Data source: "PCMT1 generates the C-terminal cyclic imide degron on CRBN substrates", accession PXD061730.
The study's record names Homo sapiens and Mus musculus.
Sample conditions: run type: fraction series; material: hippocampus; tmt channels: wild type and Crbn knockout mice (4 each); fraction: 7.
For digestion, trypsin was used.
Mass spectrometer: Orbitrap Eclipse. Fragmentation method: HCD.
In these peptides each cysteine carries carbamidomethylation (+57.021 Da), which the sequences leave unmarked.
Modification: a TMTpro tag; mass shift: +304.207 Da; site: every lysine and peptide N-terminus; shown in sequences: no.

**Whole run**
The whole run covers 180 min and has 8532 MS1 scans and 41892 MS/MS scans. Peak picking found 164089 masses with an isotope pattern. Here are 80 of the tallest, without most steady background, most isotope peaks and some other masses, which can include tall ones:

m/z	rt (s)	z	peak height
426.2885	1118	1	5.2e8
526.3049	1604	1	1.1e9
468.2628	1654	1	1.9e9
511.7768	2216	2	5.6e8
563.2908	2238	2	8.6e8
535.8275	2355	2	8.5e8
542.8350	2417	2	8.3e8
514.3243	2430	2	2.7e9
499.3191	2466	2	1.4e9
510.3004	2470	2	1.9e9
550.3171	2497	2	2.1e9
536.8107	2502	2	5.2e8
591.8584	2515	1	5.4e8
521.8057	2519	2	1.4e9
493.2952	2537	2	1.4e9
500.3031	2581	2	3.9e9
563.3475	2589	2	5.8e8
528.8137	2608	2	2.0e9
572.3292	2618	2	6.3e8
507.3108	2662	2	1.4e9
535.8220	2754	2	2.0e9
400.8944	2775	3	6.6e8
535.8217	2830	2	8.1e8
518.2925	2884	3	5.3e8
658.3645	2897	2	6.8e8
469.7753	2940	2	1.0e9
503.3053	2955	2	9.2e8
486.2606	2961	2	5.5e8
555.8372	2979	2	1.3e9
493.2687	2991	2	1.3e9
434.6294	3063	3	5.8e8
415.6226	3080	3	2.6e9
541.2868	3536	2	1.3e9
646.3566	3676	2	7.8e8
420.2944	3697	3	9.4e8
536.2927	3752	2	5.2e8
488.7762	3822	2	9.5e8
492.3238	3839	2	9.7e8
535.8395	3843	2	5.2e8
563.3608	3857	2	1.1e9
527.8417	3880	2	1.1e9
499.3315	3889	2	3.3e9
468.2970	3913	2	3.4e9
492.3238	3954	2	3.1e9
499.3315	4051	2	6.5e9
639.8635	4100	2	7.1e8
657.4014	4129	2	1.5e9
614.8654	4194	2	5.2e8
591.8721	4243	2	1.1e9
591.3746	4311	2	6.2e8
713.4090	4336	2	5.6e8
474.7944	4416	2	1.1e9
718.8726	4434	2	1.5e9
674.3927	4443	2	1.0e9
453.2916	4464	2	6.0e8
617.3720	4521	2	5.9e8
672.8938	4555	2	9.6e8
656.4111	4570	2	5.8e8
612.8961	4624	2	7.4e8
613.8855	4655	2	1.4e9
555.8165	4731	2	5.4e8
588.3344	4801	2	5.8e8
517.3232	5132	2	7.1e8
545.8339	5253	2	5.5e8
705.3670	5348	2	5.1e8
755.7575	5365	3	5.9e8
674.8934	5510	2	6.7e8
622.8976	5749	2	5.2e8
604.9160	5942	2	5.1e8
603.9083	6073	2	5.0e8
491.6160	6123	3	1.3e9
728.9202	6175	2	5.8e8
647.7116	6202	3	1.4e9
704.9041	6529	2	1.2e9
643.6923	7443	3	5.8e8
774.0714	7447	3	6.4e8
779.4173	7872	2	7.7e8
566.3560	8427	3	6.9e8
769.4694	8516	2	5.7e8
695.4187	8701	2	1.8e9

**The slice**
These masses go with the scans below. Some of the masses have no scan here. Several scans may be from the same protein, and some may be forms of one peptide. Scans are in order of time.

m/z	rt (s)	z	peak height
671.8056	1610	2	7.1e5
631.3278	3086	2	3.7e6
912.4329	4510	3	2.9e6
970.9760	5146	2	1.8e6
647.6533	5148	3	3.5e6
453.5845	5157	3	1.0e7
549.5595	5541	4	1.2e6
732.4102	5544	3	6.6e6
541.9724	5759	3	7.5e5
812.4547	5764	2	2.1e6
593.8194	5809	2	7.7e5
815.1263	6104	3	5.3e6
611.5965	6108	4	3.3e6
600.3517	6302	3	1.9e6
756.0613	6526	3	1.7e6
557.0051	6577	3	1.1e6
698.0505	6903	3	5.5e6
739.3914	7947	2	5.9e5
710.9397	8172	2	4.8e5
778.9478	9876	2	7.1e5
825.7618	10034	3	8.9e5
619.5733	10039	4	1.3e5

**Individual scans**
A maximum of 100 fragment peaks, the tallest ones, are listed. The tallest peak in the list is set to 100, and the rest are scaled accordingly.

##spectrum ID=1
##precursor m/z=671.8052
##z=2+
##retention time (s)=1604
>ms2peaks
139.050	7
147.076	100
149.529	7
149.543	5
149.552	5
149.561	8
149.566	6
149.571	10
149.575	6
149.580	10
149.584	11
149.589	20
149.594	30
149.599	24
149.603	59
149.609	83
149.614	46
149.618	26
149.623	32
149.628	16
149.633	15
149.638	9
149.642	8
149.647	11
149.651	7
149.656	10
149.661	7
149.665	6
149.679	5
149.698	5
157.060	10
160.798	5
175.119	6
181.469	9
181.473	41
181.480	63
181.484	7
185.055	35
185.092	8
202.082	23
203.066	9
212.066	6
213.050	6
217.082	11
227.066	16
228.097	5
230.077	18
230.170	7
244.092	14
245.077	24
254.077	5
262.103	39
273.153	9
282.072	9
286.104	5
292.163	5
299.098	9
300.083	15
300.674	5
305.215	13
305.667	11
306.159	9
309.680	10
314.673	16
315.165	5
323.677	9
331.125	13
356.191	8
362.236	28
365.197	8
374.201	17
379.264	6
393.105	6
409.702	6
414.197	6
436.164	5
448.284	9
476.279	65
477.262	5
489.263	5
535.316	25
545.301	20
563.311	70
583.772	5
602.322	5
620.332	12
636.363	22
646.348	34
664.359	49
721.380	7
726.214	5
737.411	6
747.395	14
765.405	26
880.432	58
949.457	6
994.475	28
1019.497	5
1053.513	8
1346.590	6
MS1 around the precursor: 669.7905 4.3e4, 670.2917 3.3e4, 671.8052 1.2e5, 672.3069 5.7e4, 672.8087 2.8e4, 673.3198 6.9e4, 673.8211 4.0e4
Annotation: {"y(1)": 147.076, "y(2)-H2O": 244.092, "y(2)-NH3": 245.077, "y(2)": 262.103, "whole tag": 305.215, "y(3)-H2O": 331.125, "b(1)": 362.236, "a(2)": 448.284, "b(2)": 476.279, "a(3)": 535.316, "b(3)-H2O": 545.301, "b(3)": 563.311, "a(4)": 636.363, "b(4)-H2O": 646.348, "b(4)": 664.359, "a(5)": 737.411, "b(5)-H2O": 747.395, "b(5)": 765.405, "b(6)": 880.432, "b(7)": 994.475}
Proposed sequence: GNSTTDNSDQ 99%
Protein: Protocadherin alpha-4 (Pcdha4, O88689) (or a close relative)

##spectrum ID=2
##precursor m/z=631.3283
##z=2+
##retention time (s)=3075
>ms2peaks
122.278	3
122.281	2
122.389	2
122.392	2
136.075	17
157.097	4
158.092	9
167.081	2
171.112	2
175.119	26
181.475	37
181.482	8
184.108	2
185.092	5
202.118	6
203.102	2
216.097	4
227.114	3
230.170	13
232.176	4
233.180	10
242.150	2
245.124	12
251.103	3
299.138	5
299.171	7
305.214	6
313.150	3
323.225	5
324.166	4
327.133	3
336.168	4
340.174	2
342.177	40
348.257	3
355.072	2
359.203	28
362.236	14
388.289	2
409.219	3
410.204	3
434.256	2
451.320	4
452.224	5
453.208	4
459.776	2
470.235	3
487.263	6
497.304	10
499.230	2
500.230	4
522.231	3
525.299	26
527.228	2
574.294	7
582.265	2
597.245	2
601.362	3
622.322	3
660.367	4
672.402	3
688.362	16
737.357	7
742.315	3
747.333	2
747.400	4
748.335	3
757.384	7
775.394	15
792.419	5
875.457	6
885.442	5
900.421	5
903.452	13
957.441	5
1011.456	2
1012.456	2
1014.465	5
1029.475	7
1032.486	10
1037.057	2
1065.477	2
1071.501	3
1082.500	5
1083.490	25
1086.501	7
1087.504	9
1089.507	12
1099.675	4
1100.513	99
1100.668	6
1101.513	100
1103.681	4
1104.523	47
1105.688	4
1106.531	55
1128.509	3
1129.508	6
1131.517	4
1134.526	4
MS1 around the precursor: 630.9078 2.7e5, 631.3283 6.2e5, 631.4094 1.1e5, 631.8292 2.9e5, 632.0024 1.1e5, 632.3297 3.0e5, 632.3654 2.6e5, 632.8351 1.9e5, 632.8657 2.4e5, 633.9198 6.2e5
Annotation: {"imm(Y)": 136.075, "y(1)-NH3": 158.092, "y(1)": 175.119, "y(2)-NH3": 245.124, "whole tag": 305.214, "int SQP": 313.150, "y(3)-NH3": 342.177, "y(3)": 359.203, "b(1)": 362.236, "y(4)-NH3": 470.235, "y(4)": 487.263, "a(2)": 497.304, "b(2)": 525.299, "y(5)": 574.294, "prec-H2O 2+": 622.322, "a(3)": 660.367, "b(3)": 688.362, "y(6)": 737.357, "a(4)": 747.400, "b(4)-H2O": 757.384, "b(4)": 775.394, "a(5)": 875.457, "b(5)-H2O": 885.442, "y(7)": 900.421, "b(5)": 903.452}
Proposed sequence: GYYSQPSR 99%
Protein: Tight junction protein 2 (Tjp2, Q9Z0U1)

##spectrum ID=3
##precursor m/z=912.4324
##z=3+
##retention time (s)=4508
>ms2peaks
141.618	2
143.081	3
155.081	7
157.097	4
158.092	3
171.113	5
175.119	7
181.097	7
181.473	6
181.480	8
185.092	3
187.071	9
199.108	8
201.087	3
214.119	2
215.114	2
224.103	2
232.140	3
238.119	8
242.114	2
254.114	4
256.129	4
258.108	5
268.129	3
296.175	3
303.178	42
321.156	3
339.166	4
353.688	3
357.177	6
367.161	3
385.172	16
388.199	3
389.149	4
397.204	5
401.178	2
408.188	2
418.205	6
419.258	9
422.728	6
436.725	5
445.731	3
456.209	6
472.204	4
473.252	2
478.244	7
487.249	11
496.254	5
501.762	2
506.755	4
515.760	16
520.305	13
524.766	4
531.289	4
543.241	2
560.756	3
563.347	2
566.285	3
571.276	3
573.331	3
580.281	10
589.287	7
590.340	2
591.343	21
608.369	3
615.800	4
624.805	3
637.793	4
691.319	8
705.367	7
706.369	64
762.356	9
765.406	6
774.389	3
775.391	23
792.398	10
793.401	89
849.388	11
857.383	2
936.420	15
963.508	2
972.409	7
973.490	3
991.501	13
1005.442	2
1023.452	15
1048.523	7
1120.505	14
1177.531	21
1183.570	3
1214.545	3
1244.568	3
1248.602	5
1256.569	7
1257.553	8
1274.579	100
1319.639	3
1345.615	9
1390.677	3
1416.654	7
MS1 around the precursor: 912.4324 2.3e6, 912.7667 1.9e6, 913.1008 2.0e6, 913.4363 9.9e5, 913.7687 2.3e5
Annotation: {"int AA": 143.081, "int PG": 155.081, "int SP-CO": 157.097, "y(1)-NH3": 158.092, "int PT-CO": 171.113, "y(1)": 175.119, "int PT-H2O": 181.097, "int SP": 185.092, "int AD": 187.071, "int PT": 199.108, "int EA": 201.087, "int AAA": 214.119, "y(2)-NH3": 215.114, "int GPS-H2O": 224.103, "y(2)": 232.140, "int PTG-H2O": 238.119, "int GPS": 242.114, "int PTG": 256.129, "int GEA": 258.108, "y(3)": 303.178, "int PGPS": 339.166, "int LDAG": 357.177, "int PTGE": 385.172, "int CLD": 389.149, "y(4)-NH3": 401.178, "y(4)": 418.205, "b(1)": 419.258, "int PTGEA": 456.209, "b(2)": 520.305, "y(5)": 531.289, "y(11) 2+": 560.756, "a(3)": 563.347, "b(3)-H2O": 573.331, "b(3)": 591.343, "y(13) 2+": 637.793, "y(6)": 691.319, "b(4)": 706.369, "y(7)": 762.356, "a(5)": 765.406, "b(5)-H2O": 775.391, "b(5)": 793.401, "y(8)": 849.388, "y(9)": 936.420, "a(7)": 963.508, "b(7)-H2O": 973.490, "b(7)": 991.501, "y(10)-H2O": 1005.442, "y(10)": 1023.452, "b(8)": 1048.523, "y(11)": 1120.505, "y(12)": 1177.531, "b(10)": 1248.602, "y(13)-H2O": 1256.569, "y(13)-NH3": 1257.553, "y(13)": 1274.579, "b(11)": 1319.639, "y(14)": 1345.615, "b(12)": 1390.677, "y(15)": 1416.654}
Proposed sequence: NTADSPTGEAAAAPGPSSSACLDAGR 99%
Protein: NHS-like protein 2 (Nhsl2, B1AXH1)

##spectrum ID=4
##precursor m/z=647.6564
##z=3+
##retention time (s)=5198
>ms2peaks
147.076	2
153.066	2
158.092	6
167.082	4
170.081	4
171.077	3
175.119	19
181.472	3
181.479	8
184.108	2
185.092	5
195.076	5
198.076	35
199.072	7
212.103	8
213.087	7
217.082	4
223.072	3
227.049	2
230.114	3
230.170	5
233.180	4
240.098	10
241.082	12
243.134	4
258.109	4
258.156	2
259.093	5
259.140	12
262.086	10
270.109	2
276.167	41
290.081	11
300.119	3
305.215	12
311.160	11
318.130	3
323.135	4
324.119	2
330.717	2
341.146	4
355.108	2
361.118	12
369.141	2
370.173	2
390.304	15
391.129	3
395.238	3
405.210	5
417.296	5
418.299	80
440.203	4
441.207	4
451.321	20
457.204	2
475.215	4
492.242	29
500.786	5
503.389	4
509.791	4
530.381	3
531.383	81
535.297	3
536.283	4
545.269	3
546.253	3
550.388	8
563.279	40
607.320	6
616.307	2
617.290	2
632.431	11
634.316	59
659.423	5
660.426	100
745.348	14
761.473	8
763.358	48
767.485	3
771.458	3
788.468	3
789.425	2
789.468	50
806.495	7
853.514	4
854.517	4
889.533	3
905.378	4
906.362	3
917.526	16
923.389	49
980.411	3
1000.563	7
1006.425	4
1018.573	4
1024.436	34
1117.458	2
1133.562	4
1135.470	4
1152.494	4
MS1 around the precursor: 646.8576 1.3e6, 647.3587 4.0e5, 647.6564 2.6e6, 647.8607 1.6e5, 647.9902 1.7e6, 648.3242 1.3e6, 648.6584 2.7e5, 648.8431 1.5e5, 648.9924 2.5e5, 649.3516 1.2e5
Annotation: {"y(1)-NH3": 158.092, "y(1)": 175.119, "int SE-H2O": 199.072, "int QT-H2O": 212.103, "int SE": 217.082, "int QT": 230.114, "int EQ-H2O": 240.098, "int EE-H2O": 241.082, "int LE": 243.134, "int EQ": 258.109, "y(2)-H2O": 258.156, "int EE": 259.093, "y(2)-NH3": 259.140, "int TC": 262.086, "y(2)": 276.167, "int CE": 290.081, "int SET-H2O": 300.119, "whole tag": 305.215, "int SET": 318.130, "int CEA": 361.118, "a(1)": 390.304, "int TCE": 391.129, "y(3)": 405.210, "b(1)": 418.299, "y(4)-NH3": 475.215, "y(4)": 492.242, "a(2)": 503.389, "b(2)": 531.383, "y(5)-H2O": 545.269, "y(5)-NH3": 546.253, "y(5)": 563.279, "y(6)-H2O": 616.307, "y(6)-NH3": 617.290, "a(3)": 632.431, "y(6)": 634.316, "b(3)": 660.426, "y(7)-H2O": 745.348, "a(4)": 761.473, "y(7)": 763.358, "b(4)-H2O": 771.458, "b(4)": 789.468, "a(5)": 889.533, "y(8)-H2O": 905.378, "y(8)-NH3": 906.362, "b(5)": 917.526, "y(8)": 923.389, "b(6)-H2O": 1000.563, "y(9)-H2O": 1006.425, "b(6)": 1018.573, "y(9)": 1024.436, "y(10)-NH3": 1135.470, "y(10)": 1152.494}
Proposed sequence: LLEEQTCEAASETR 99%
Protein: A-kinase anchor protein 8 (Akap8, Q9DBR0)

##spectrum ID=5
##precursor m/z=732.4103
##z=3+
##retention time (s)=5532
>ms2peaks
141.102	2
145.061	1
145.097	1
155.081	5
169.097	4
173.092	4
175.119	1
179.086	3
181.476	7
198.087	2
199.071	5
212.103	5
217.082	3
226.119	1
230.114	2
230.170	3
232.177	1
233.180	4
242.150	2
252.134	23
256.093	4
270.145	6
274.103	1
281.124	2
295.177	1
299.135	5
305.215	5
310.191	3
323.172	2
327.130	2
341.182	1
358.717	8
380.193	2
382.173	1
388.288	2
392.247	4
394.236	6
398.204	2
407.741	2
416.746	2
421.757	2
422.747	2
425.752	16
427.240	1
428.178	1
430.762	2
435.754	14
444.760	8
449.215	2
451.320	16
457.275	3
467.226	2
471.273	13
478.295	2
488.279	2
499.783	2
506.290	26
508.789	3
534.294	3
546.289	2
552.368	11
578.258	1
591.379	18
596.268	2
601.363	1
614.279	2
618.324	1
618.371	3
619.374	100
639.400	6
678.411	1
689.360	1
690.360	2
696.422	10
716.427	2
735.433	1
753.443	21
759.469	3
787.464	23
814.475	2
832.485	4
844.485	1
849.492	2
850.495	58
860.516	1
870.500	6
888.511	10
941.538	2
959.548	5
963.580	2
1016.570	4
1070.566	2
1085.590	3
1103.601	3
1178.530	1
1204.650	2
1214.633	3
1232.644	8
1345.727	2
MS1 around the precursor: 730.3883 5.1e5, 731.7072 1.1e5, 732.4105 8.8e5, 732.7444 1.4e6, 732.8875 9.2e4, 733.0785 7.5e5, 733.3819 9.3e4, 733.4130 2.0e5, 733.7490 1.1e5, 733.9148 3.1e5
Annotation: {"int PA-CO": 141.102, "int GS": 145.061, "int AT-CO": 145.097, "int PG": 155.081, "int PA": 169.097, "int AT": 173.092, "int SE-H2O": 199.071, "int PGG": 212.103, "int SE": 217.082, "int TAG": 230.114, "int PAT-H2O": 252.134, "int GSE-H2O": 256.093, "int PAT": 270.145, "int GSE": 274.103, "int PGGS": 299.135, "whole tag": 305.215, "int PATA": 341.182, "b(1)": 392.247, "int PATAG": 398.204, "y(6)-H2O 2+": 416.746, "y(6) 2+": 425.752, "y(1)": 451.320, "a(2)": 478.295, "b(2)-H2O": 488.279, "b(2)": 506.290, "y(2)": 552.368, "a(3)": 591.379, "b(3)-H2O": 601.363, "b(3)": 619.374, "y(3)": 639.400, "y(4)-H2O": 678.411, "y(4)": 696.422, "b(4)": 716.427, "y(5)-H2O": 735.433, "y(5)": 753.443, "a(5)": 759.469, "b(5)": 787.464, "y(6)-H2O": 832.485, "y(6)": 850.495, "a(6)": 860.516, "b(6)-H2O": 870.500, "b(6)": 888.511, "b(7)-H2O": 941.538, "b(7)": 959.548, "y(7)": 963.580, "b(8)": 1016.570, "b(9)-H2O": 1085.590, "b(9)": 1103.601, "a(10)": 1204.650, "b(10)-H2O": 1214.633, "b(10)": 1232.644, "b(11)": 1345.727}
Proposed sequence: SNLPATAGSEIPGGSTK 99%
Protein: Tight junction protein 2 (Tjp2, Q9Z0U1)

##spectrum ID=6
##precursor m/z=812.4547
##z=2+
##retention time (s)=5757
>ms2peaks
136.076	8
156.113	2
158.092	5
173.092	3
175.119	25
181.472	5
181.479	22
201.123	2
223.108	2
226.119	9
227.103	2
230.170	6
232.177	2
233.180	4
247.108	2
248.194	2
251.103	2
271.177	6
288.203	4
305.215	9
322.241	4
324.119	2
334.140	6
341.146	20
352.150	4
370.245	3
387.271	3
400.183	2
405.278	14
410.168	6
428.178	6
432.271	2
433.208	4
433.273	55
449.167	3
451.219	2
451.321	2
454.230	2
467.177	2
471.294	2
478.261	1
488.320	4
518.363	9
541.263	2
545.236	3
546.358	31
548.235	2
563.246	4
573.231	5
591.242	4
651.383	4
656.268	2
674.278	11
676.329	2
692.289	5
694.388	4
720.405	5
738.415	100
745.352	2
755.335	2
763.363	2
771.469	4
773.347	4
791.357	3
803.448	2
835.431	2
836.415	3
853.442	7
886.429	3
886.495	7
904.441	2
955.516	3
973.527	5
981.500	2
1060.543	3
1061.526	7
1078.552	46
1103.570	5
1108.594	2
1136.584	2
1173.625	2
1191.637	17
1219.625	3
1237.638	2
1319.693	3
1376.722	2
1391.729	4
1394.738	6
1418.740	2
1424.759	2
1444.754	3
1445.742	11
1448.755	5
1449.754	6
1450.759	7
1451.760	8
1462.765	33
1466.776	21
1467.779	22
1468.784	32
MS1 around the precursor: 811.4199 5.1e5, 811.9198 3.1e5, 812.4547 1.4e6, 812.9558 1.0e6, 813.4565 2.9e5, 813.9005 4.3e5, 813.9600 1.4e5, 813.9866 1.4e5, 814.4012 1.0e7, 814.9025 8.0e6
Annotation: {"imm(Y)": 136.076, "y(1)-NH3": 158.092, "y(1)": 175.119, "int TV": 201.123, "int SY-CO": 223.108, "int PQ": 226.119, "int SY": 251.103, "y(2)-NH3": 271.177, "y(2)": 288.203, "whole tag": 305.215, "int SYT-H2O": 334.140, "int PQD": 341.146, "int SYT": 352.150, "y(3)-NH3": 370.245, "y(3)": 387.271, "a(1)": 405.278, "int PQDS": 428.178, "b(1)": 433.273, "int SYTV": 451.219, "int LPQD": 454.230, "int DSYT": 467.177, "y(4)-NH3": 471.294, "y(4)": 488.320, "a(2)": 518.363, "b(2)": 546.358, "int PQDSY": 591.242, "y(5)": 651.383, "int PQDSYT": 692.289, "y(6)-H2O": 720.405, "y(6)": 738.415, "b(4)": 771.469, "prec-H2O 2+": 803.448, "y(7)-H2O": 835.431, "y(7)-NH3": 836.415, "y(7)": 853.442, "b(5)": 886.495, "b(6)-H2O": 955.516, "b(6)": 973.527, "y(8)": 981.500, "y(9)-H2O": 1060.543, "y(9)-NH3": 1061.526, "y(9)": 1078.552, "a(7)": 1108.594, "b(7)": 1136.584, "y(10)-H2O": 1173.625, "y(10)": 1191.637, "b(8)-H2O": 1219.625, "b(8)": 1237.638}
Proposed sequence: QLPQDSYTVLR 99%
Protein: NHS-like protein 2 (Nhsl2, B1AXH1)

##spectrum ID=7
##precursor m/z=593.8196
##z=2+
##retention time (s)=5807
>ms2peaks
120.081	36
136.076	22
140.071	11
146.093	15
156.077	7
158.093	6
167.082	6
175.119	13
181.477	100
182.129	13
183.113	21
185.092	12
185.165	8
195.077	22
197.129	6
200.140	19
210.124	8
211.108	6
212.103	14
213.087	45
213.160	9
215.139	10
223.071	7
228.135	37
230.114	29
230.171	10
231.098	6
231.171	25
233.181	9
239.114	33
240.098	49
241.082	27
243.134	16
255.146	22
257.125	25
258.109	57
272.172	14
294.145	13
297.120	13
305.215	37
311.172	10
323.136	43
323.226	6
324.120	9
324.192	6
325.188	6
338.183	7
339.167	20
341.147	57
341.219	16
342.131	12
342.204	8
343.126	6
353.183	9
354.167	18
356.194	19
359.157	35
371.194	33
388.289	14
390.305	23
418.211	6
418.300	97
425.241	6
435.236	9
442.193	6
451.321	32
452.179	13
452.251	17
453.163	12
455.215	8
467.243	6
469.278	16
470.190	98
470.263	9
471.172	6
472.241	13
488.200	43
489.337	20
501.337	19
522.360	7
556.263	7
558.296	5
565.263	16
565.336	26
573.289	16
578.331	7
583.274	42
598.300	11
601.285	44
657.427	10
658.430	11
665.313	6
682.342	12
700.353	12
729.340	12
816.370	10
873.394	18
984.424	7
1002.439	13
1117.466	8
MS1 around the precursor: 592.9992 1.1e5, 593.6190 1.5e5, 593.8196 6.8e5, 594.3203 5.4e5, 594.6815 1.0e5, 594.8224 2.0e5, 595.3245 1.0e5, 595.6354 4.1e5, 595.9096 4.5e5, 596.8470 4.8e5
Annotation: -
Proposed sequence: unassigned

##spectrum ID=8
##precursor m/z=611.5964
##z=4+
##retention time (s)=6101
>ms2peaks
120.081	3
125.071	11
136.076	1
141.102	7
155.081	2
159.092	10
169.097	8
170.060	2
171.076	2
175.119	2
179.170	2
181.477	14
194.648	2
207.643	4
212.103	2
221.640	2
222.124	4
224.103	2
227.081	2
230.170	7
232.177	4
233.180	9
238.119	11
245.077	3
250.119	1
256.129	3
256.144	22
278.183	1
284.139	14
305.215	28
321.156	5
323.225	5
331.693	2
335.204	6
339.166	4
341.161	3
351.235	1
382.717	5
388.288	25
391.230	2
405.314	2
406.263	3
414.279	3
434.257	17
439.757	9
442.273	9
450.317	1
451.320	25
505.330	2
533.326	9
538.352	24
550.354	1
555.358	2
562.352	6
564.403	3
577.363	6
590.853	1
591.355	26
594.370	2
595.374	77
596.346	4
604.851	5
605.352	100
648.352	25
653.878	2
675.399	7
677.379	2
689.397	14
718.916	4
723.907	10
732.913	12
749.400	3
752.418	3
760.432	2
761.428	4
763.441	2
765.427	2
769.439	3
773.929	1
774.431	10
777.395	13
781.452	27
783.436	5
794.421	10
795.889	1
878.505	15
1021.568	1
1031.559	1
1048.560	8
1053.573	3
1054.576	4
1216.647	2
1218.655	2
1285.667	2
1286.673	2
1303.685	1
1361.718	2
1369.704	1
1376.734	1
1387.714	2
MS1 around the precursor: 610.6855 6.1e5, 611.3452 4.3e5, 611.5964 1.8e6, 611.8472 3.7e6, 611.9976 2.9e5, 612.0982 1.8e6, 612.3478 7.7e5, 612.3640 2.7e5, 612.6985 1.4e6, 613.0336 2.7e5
Annotation: {"int PA-CO": 141.102, "imm(W)": 159.092, "int PA": 169.097, "int PAS-H2O": 238.119, "int DE": 245.077, "int PAS": 256.129, "int PW-CO": 256.144, "int PW": 284.139, "whole tag": 305.215, "int PWG": 341.161, "y(4)-NH3 2+": 382.717, "y(4) 2+": 391.230, "a(1)": 406.263, "b(1)": 434.257, "y(5) 2+": 439.757, "y(1)": 451.320, "a(2)": 505.330, "b(2)": 533.326, "y(2)": 538.352, "int EK": 562.352, "y(3)-H2O": 577.363, "y(3)": 595.374, "b(5)-H2O 2+": 596.346, "b(5) 2+": 605.352, "b(3)": 648.352, "b(6) 2+": 653.878, "int DEK": 677.379, "b(7) 2+": 689.397, "b(8)-H2O 2+": 723.907, "b(8) 2+": 732.913, "a(4)": 749.400, "y(4)-H2O": 763.441, "b(9)-H2O 2+": 774.431, "b(4)": 777.395, "y(4)": 781.452, "b(9) 2+": 783.436, "y(5)": 878.505}
Proposed sequence: EVDEKPASTPWGSK 99%
Protein: Actin-related protein 2/3 complex subunit 1A (Arpc1a, Q9R0Q6)

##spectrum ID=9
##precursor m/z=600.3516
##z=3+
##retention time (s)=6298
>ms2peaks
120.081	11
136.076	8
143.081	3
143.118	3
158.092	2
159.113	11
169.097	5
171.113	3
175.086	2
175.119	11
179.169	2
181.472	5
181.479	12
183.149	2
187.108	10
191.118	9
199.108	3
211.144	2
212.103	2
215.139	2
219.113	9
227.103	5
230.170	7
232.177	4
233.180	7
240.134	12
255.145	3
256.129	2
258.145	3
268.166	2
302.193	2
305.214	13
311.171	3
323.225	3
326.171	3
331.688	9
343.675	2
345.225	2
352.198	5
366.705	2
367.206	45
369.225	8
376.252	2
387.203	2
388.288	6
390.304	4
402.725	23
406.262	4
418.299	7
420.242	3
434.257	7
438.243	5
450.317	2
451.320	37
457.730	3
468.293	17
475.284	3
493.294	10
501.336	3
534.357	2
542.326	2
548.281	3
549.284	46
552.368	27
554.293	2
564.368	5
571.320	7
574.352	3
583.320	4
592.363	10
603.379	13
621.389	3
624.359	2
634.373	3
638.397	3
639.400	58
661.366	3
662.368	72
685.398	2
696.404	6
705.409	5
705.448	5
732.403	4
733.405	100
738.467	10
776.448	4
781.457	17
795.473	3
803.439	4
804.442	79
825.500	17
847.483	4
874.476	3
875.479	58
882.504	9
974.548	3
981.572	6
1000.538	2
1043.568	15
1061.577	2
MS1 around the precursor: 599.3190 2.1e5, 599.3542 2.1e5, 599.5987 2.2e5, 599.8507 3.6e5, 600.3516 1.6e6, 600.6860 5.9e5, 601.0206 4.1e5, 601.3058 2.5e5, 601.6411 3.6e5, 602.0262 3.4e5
Annotation: {"int AA": 143.081, "int AV-CO": 143.118, "int VS-CO": 159.113, "int VS-H2O": 169.097, "int AV": 171.113, "int VS": 187.108, "int AVS-H2O": 240.134, "int AVS": 258.145, "whole tag": 305.214, "a(1)": 406.262, "b(1)": 434.257, "y(1)": 451.320, "y(2)-H2O": 534.357, "b(2)": 549.284, "y(2)": 552.368, "y(3)-H2O": 621.389, "a(3)": 634.373, "y(3)": 639.400, "b(3)": 662.368, "a(4)": 705.409, "b(4)": 733.405, "y(4)": 738.467, "a(5)": 776.448, "b(5)": 804.442, "y(5)": 825.500, "a(6)": 847.483, "b(6)": 875.479, "b(7)": 974.548, "b(8)-H2O": 1043.568, "b(8)": 1061.577}
Proposed sequence: EDLAAAVSVSTK 99%
Protein: Tight junction protein 2 (Tjp2, Q9Z0U1)

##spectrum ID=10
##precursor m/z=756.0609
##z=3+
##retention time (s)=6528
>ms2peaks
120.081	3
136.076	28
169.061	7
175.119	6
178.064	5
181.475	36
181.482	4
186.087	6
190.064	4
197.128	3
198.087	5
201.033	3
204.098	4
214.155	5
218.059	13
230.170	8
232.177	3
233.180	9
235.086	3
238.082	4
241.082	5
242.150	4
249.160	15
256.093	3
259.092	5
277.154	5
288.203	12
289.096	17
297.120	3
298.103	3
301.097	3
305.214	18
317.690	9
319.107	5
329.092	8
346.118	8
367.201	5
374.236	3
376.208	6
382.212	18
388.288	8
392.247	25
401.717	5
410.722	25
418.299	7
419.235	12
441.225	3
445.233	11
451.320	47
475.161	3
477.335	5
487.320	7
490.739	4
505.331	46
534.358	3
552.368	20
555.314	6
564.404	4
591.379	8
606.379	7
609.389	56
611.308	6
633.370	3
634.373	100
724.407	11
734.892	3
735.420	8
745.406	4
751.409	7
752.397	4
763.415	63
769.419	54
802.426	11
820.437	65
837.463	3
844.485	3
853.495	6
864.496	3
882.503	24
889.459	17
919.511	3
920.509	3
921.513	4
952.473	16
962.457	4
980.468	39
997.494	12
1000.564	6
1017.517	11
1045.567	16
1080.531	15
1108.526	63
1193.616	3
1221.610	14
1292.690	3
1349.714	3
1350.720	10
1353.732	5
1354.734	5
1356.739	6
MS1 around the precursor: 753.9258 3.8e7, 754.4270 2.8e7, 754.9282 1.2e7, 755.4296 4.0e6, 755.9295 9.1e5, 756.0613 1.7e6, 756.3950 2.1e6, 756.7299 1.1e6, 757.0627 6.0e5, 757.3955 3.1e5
Annotation: {"imm(Y)": 136.076, "int GC-CO": 190.064, "int QI-CO": 214.155, "int GC": 218.059, "int EE-H2O": 241.082, "int QI": 242.150, "int IY-CO": 249.160, "int EE": 259.092, "int IY": 277.154, "int CQ": 289.096, "int CGT-H2O": 301.097, "whole tag": 305.214, "int CGT": 319.107, "int GCQ": 346.118, "y(4)-H2O 2+": 376.208, "b(1)": 392.247, "y(1)": 451.320, "int EGCQ": 475.161, "a(2)": 477.335, "b(2)-H2O": 487.320, "b(2)": 505.331, "y(2)-H2O": 534.358, "y(2)": 552.368, "y(3)-H2O": 591.379, "a(3)": 606.379, "y(3)": 609.389, "b(3)": 634.373, "a(4)": 735.420, "b(4)-H2O": 745.406, "y(4)-H2O": 751.409, "b(4)": 763.415, "y(4)": 769.419, "b(5)-H2O": 802.426, "b(5)": 820.437, "y(5)-H2O": 864.496, "y(5)": 882.503, "a(6)": 952.473, "b(6)-H2O": 962.457, "b(6)": 980.468, "y(6)": 1045.567, "a(7)": 1080.531, "b(7)": 1108.526, "a(8)": 1193.616, "b(8)": 1221.610}
Proposed sequence: SLEEGCQIYLCGTK 99%
Protein: Ras-related protein Rab-24 (Rab24, P35290)

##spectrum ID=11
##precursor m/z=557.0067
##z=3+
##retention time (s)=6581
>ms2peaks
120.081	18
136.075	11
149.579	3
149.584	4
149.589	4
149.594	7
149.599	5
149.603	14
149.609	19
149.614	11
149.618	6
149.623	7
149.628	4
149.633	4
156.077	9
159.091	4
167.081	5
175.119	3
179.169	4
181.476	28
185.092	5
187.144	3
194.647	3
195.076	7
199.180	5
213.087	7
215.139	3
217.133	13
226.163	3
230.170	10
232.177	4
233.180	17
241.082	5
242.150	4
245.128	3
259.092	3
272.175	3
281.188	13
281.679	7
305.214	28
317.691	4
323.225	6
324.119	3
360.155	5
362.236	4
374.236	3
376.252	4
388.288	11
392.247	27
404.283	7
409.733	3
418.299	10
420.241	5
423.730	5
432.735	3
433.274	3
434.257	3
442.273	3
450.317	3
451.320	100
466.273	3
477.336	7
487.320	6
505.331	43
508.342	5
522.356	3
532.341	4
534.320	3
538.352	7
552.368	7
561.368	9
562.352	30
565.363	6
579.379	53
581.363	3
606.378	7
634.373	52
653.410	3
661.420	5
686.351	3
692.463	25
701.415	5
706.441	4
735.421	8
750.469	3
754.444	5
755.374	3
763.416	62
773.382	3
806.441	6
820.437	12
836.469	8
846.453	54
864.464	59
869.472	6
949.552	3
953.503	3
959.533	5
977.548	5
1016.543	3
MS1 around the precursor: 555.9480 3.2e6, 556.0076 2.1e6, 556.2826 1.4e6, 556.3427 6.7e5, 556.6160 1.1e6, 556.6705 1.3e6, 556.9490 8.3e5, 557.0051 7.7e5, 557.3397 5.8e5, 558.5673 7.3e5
Annotation: {"int TI-CO": 187.144, "int TI": 215.139, "y(1) 2+": 226.163, "int EE-H2O": 241.082, "int IQ": 242.150, "int EE": 259.092, "y(2)-NH3 2+": 281.679, "whole tag": 305.214, "b(1)": 392.247, "y(1)": 451.320, "a(2)": 477.336, "b(2)-H2O": 487.320, "b(2)": 505.331, "y(2)-H2O": 561.368, "y(2)-NH3": 562.352, "y(2)": 579.379, "a(3)": 606.378, "b(3)": 634.373, "y(3)": 692.463, "a(4)": 735.421, "b(4)": 763.416, "a(5)": 836.469, "b(5)-H2O": 846.453, "b(5)": 864.464, "a(6)": 949.552, "b(6)-H2O": 959.533, "b(6)": 977.548}
Proposed sequence: SLEETIIQK 99%
Protein: Golgi-specific brefeldin A-resistance guanine nucleotide exchange factor 1 (Gbf1, Q6DFZ1)

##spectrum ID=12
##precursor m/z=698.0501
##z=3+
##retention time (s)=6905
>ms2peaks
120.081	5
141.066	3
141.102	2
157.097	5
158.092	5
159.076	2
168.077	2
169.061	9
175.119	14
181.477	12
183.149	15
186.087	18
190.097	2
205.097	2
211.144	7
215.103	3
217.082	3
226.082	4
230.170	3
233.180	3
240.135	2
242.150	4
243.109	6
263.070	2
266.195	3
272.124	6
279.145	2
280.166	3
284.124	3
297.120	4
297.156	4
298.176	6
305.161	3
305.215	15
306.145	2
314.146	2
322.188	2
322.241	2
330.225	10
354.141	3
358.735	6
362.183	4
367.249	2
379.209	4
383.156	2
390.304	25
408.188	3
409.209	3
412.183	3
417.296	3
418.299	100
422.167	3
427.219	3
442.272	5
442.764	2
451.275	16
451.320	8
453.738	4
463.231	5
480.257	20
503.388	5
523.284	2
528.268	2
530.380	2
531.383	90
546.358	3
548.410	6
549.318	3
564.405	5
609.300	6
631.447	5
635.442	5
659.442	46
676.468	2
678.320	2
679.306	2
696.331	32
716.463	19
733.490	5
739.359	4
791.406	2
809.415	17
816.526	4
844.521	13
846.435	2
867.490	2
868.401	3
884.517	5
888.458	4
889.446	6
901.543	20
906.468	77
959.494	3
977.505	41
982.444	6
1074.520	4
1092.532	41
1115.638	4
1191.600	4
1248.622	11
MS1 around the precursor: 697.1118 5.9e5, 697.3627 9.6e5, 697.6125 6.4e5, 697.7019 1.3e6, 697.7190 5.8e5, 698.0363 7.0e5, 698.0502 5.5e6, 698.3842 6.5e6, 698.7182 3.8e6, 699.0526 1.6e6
Annotation: {"imm(F)": 120.081, "int TG-H2O": 141.066, "int GV": 157.097, "y(1)-NH3": 158.092, "int TG": 159.076, "y(1)": 175.119, "int PL-CO": 183.149, "int QG": 186.087, "int GF": 205.097, "int PL": 211.144, "int VD": 215.103, "int SE": 217.082, "int IQ": 242.150, "int GQG": 243.109, "int GVD": 272.124, "int PLS-H2O": 280.166, "int DAP": 284.124, "int PLS": 298.176, "y(2)-NH3": 305.161, "whole tag": 305.215, "int TGF": 306.145, "int QGQ": 314.146, "y(2)": 322.188, "y(3)-NH3": 362.183, "y(3)": 379.209, "a(1)": 390.304, "b(1)": 418.299, "int PLSE": 427.219, "y(8) 2+": 453.738, "y(4)-NH3": 463.231, "y(4)": 480.257, "a(2)": 503.388, "int PLSET": 528.268, "b(2)": 531.383, "y(5)": 609.300, "a(3)": 631.447, "b(3)": 659.442, "y(6)-H2O": 678.320, "y(6)-NH3": 679.306, "y(6)": 696.331, "b(4)": 716.463, "y(7)-H2O": 791.406, "y(7)": 809.415, "a(5)": 816.526, "b(5)": 844.521, "b(6)-NH3": 884.517, "y(8)-H2O": 888.458, "y(8)-NH3": 889.446, "b(6)": 901.543, "y(8)": 906.468, "y(9)-H2O": 959.494, "y(9)": 977.505, "y(10)-H2O": 1074.520, "y(10)": 1092.532, "b(8)": 1115.638, "y(11)": 1191.600, "y(12)": 1248.622}
Proposed sequence: IIQGQGVDAPLSETGFR 99%
Protein: Fructose-2,6-bisphosphatase TIGAR (Tigar, Q8BZA9)

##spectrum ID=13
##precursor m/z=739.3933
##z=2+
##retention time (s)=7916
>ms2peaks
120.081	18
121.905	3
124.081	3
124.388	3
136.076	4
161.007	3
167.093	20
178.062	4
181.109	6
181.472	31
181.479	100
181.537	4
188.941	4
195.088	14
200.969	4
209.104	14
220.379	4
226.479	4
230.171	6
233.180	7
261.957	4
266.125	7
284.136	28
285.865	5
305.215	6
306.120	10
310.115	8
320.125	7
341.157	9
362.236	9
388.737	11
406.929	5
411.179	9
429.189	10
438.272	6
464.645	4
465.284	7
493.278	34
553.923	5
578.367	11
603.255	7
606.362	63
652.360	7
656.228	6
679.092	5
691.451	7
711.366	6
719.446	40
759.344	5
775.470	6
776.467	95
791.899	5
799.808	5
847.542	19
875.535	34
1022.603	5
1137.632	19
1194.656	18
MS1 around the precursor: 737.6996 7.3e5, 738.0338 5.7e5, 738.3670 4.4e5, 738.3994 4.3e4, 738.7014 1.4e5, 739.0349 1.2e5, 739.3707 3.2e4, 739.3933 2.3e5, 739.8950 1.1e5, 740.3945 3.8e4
Annotation: {"imm(F)": 120.081, "int GH-CO": 167.093, "int HA-CO": 181.109, "int GH": 195.088, "int HA": 209.104, "y(3)-H2O": 266.125, "y(3)": 284.136, "whole tag": 305.215, "int DGH": 310.115, "int FDG": 320.125, "y(4)": 341.157, "b(1)": 362.236, "a(2)": 465.284, "b(2)": 493.278, "a(3)": 578.367, "y(6)": 603.255, "b(3)": 606.362, "a(4)": 691.451, "b(4)": 719.446, "y(8)": 759.344, "b(5)": 776.467, "a(6)": 847.542, "b(6)": 875.535, "b(7)": 1022.603, "b(8)": 1137.632, "b(9)": 1194.656}
Proposed sequence: GMLLGVFDGHAG 99%
Protein: [Pyruvate dehydrogenase [acetyl-transferring]]-phosphatase 1, mitochondrial (Pdp1, Q3UV70)

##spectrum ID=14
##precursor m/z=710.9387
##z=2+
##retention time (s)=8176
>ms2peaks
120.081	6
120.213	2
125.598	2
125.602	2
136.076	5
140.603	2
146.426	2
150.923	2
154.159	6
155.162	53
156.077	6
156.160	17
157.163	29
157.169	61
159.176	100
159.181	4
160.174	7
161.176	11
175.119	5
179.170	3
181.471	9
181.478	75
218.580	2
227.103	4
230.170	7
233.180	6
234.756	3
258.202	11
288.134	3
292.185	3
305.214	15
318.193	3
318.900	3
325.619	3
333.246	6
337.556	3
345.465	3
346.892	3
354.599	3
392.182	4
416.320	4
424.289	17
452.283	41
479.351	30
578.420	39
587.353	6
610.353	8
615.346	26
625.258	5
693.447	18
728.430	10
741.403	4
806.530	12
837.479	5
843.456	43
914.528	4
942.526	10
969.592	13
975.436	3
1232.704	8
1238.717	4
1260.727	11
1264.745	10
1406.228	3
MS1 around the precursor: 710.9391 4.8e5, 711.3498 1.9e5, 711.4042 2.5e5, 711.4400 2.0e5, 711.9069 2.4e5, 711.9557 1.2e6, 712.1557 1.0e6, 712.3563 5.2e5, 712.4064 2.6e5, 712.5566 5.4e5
Annotation: -
Proposed sequence: no reliable match

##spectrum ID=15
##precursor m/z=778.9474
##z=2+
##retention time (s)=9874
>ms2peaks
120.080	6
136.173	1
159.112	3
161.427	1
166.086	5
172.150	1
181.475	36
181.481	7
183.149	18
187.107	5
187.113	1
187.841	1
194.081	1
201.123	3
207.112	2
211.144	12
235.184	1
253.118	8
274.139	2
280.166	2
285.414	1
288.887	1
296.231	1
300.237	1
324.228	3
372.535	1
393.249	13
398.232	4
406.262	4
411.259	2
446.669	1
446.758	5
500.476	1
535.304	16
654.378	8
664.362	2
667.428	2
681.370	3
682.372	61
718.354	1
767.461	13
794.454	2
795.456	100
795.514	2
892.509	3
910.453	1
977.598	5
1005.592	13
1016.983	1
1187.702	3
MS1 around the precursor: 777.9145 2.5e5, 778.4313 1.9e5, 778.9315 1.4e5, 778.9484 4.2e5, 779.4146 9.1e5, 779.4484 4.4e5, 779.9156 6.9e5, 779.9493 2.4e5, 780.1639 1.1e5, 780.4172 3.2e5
Annotation: {"imm(F)": 120.080, "int SV-CO": 159.112, "y(1)": 166.086, "int LP-CO": 183.149, "int SV": 187.107, "int LS": 201.123, "int LP": 211.144, "y(2)": 253.118, "int SVS": 274.139, "int LPL": 324.228, "b(1)": 406.262, "int PLLS": 411.259, "b(2)": 535.304, "a(3)": 654.378, "b(3)-H2O": 664.362, "b(3)": 682.372, "a(4)": 767.461, "b(4)": 795.456, "b(5)": 892.509, "a(6)": 977.598, "b(6)": 1005.592, "b(8)-H2O": 1187.702}
Proposed sequence: TEFLPLLSVSF 99%
Protein: Actin-related protein 2/3 complex subunit 1A (Arpc1a, Q9R0Q6)

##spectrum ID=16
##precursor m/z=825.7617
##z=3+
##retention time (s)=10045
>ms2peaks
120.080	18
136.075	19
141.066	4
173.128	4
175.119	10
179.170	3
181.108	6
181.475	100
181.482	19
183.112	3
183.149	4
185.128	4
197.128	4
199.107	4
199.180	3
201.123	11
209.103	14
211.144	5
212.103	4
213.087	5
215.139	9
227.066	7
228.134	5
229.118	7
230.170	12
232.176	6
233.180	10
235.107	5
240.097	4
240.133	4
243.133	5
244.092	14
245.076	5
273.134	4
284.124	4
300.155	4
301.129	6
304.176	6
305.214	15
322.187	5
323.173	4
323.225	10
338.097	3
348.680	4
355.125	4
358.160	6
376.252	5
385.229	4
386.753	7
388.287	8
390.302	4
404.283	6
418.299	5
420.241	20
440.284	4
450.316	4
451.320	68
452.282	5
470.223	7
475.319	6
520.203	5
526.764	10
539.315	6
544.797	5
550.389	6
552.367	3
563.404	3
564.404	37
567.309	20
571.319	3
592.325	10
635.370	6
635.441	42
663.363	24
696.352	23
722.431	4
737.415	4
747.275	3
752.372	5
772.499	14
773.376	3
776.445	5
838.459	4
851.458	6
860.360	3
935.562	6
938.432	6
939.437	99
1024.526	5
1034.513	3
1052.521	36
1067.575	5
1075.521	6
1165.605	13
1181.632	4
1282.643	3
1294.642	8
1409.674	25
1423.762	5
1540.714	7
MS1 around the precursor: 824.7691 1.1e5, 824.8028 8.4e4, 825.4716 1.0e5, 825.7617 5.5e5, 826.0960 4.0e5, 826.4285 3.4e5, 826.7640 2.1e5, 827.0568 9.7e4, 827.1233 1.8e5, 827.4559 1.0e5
Annotation: {"imm(F)": 120.080, "imm(Y)": 136.075, "int HA-CO": 181.108, "int AI": 185.128, "int DI-CO": 201.123, "int HA": 209.103, "int LE-CO": 215.139, "int ED-H2O": 227.066, "int DI": 229.118, "int LE": 243.133, "int QD": 244.092, "int ED": 245.076, "int YH-CO": 273.134, "int YH": 301.129, "whole tag": 305.214, "int HAI": 322.187, "int LED": 358.160, "y(4) 2+": 386.753, "b(1)": 420.241, "y(1)": 451.320, "int FEQD": 520.203, "a(2)": 539.315, "y(2)": 564.404, "b(2)": 567.309, "y(3)": 635.441, "b(3)": 696.352, "y(4)": 772.499, "y(5)": 935.562, "b(5)": 939.437, "a(6)": 1024.526, "b(6)-H2O": 1034.513, "b(6)": 1052.521, "b(7)": 1165.605, "y(7)": 1181.632, "b(8)": 1294.642, "b(9)": 1409.674, "y(9)": 1423.762, "b(10)": 1540.714}
Proposed sequence: DFEQDILEDMYHAIK 99%
Protein: Golgi-specific brefeldin A-resistance guanine nucleotide exchange factor 1 (Gbf1, Q6DFZ1)

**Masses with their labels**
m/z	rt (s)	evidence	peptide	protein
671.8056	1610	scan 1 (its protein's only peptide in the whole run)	GNSTTDNSDQ	Pcdha4 (or a close relative) (rests on one peptide)
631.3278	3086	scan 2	GYYSQPSR	Tjp2
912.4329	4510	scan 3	NTADSPTGEAAAAPGPSSSACLDAGR	Nhsl2
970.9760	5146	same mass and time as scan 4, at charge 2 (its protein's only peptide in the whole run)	LLEEQTCEAASETR	Akap8 (rests on one peptide)
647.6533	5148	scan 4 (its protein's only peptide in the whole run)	LLEEQTCEAASETR	Akap8 (rests on one peptide)
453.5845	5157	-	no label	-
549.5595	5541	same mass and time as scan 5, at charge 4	SNLPATAGSEIPGGSTK	Tjp2
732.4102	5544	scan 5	SNLPATAGSEIPGGSTK	Tjp2
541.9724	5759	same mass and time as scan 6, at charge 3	QLPQDSYTVLR	Nhsl2
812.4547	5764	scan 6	QLPQDSYTVLR	Nhsl2
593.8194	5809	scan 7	no label	-
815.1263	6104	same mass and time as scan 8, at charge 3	EVDEKPASTPWGSK	Arpc1a
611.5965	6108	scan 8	EVDEKPASTPWGSK	Arpc1a
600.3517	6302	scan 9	EDLAAAVSVSTK	Tjp2
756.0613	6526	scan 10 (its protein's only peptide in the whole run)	SLEEGCQIYLCGTK	Rab24 (rests on one peptide)
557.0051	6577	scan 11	SLEETIIQK	Gbf1
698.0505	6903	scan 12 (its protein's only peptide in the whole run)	IIQGQGVDAPLSETGFR	Tigar (rests on one peptide)
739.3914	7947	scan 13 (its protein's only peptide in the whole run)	GMLLGVFDGHAG	Pdp1 (rests on one peptide)
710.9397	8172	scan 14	no label	-
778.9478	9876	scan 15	TEFLPLLSVSF	Arpc1a
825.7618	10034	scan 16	DFEQDILEDMYHAIK	Gbf1
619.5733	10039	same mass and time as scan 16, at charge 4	DFEQDILEDMYHAIK	Gbf1

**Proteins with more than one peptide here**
- Scans 2, 5 and 9: 3 peptides of Tight junction protein 2 (Tjp2, Q9Z0U1). These scans cover residues 686-697, 994-1010 and 1154-1161 of its 1167 residues.
- Scans 3 and 6: 2 peptides of NHS-like protein 2 (Nhsl2, B1AXH1). These scans cover residues 914-924 and 1141-1166 of its 1219 residues.
- Scans 8 and 15: 2 peptides of Actin-related protein 2/3 complex subunit 1A (Arpc1a, Q9R0Q6). These scans cover residues 175-188 and 244-254 of its 370 residues.
- Scans 11 and 16: 2 peptides of Golgi-specific brefeldin A-resistance guanine nucleotide exchange factor 1 (Gbf1, Q6DFZ1). These scans cover residues 866-880 and 945-953 of its 1861 residues.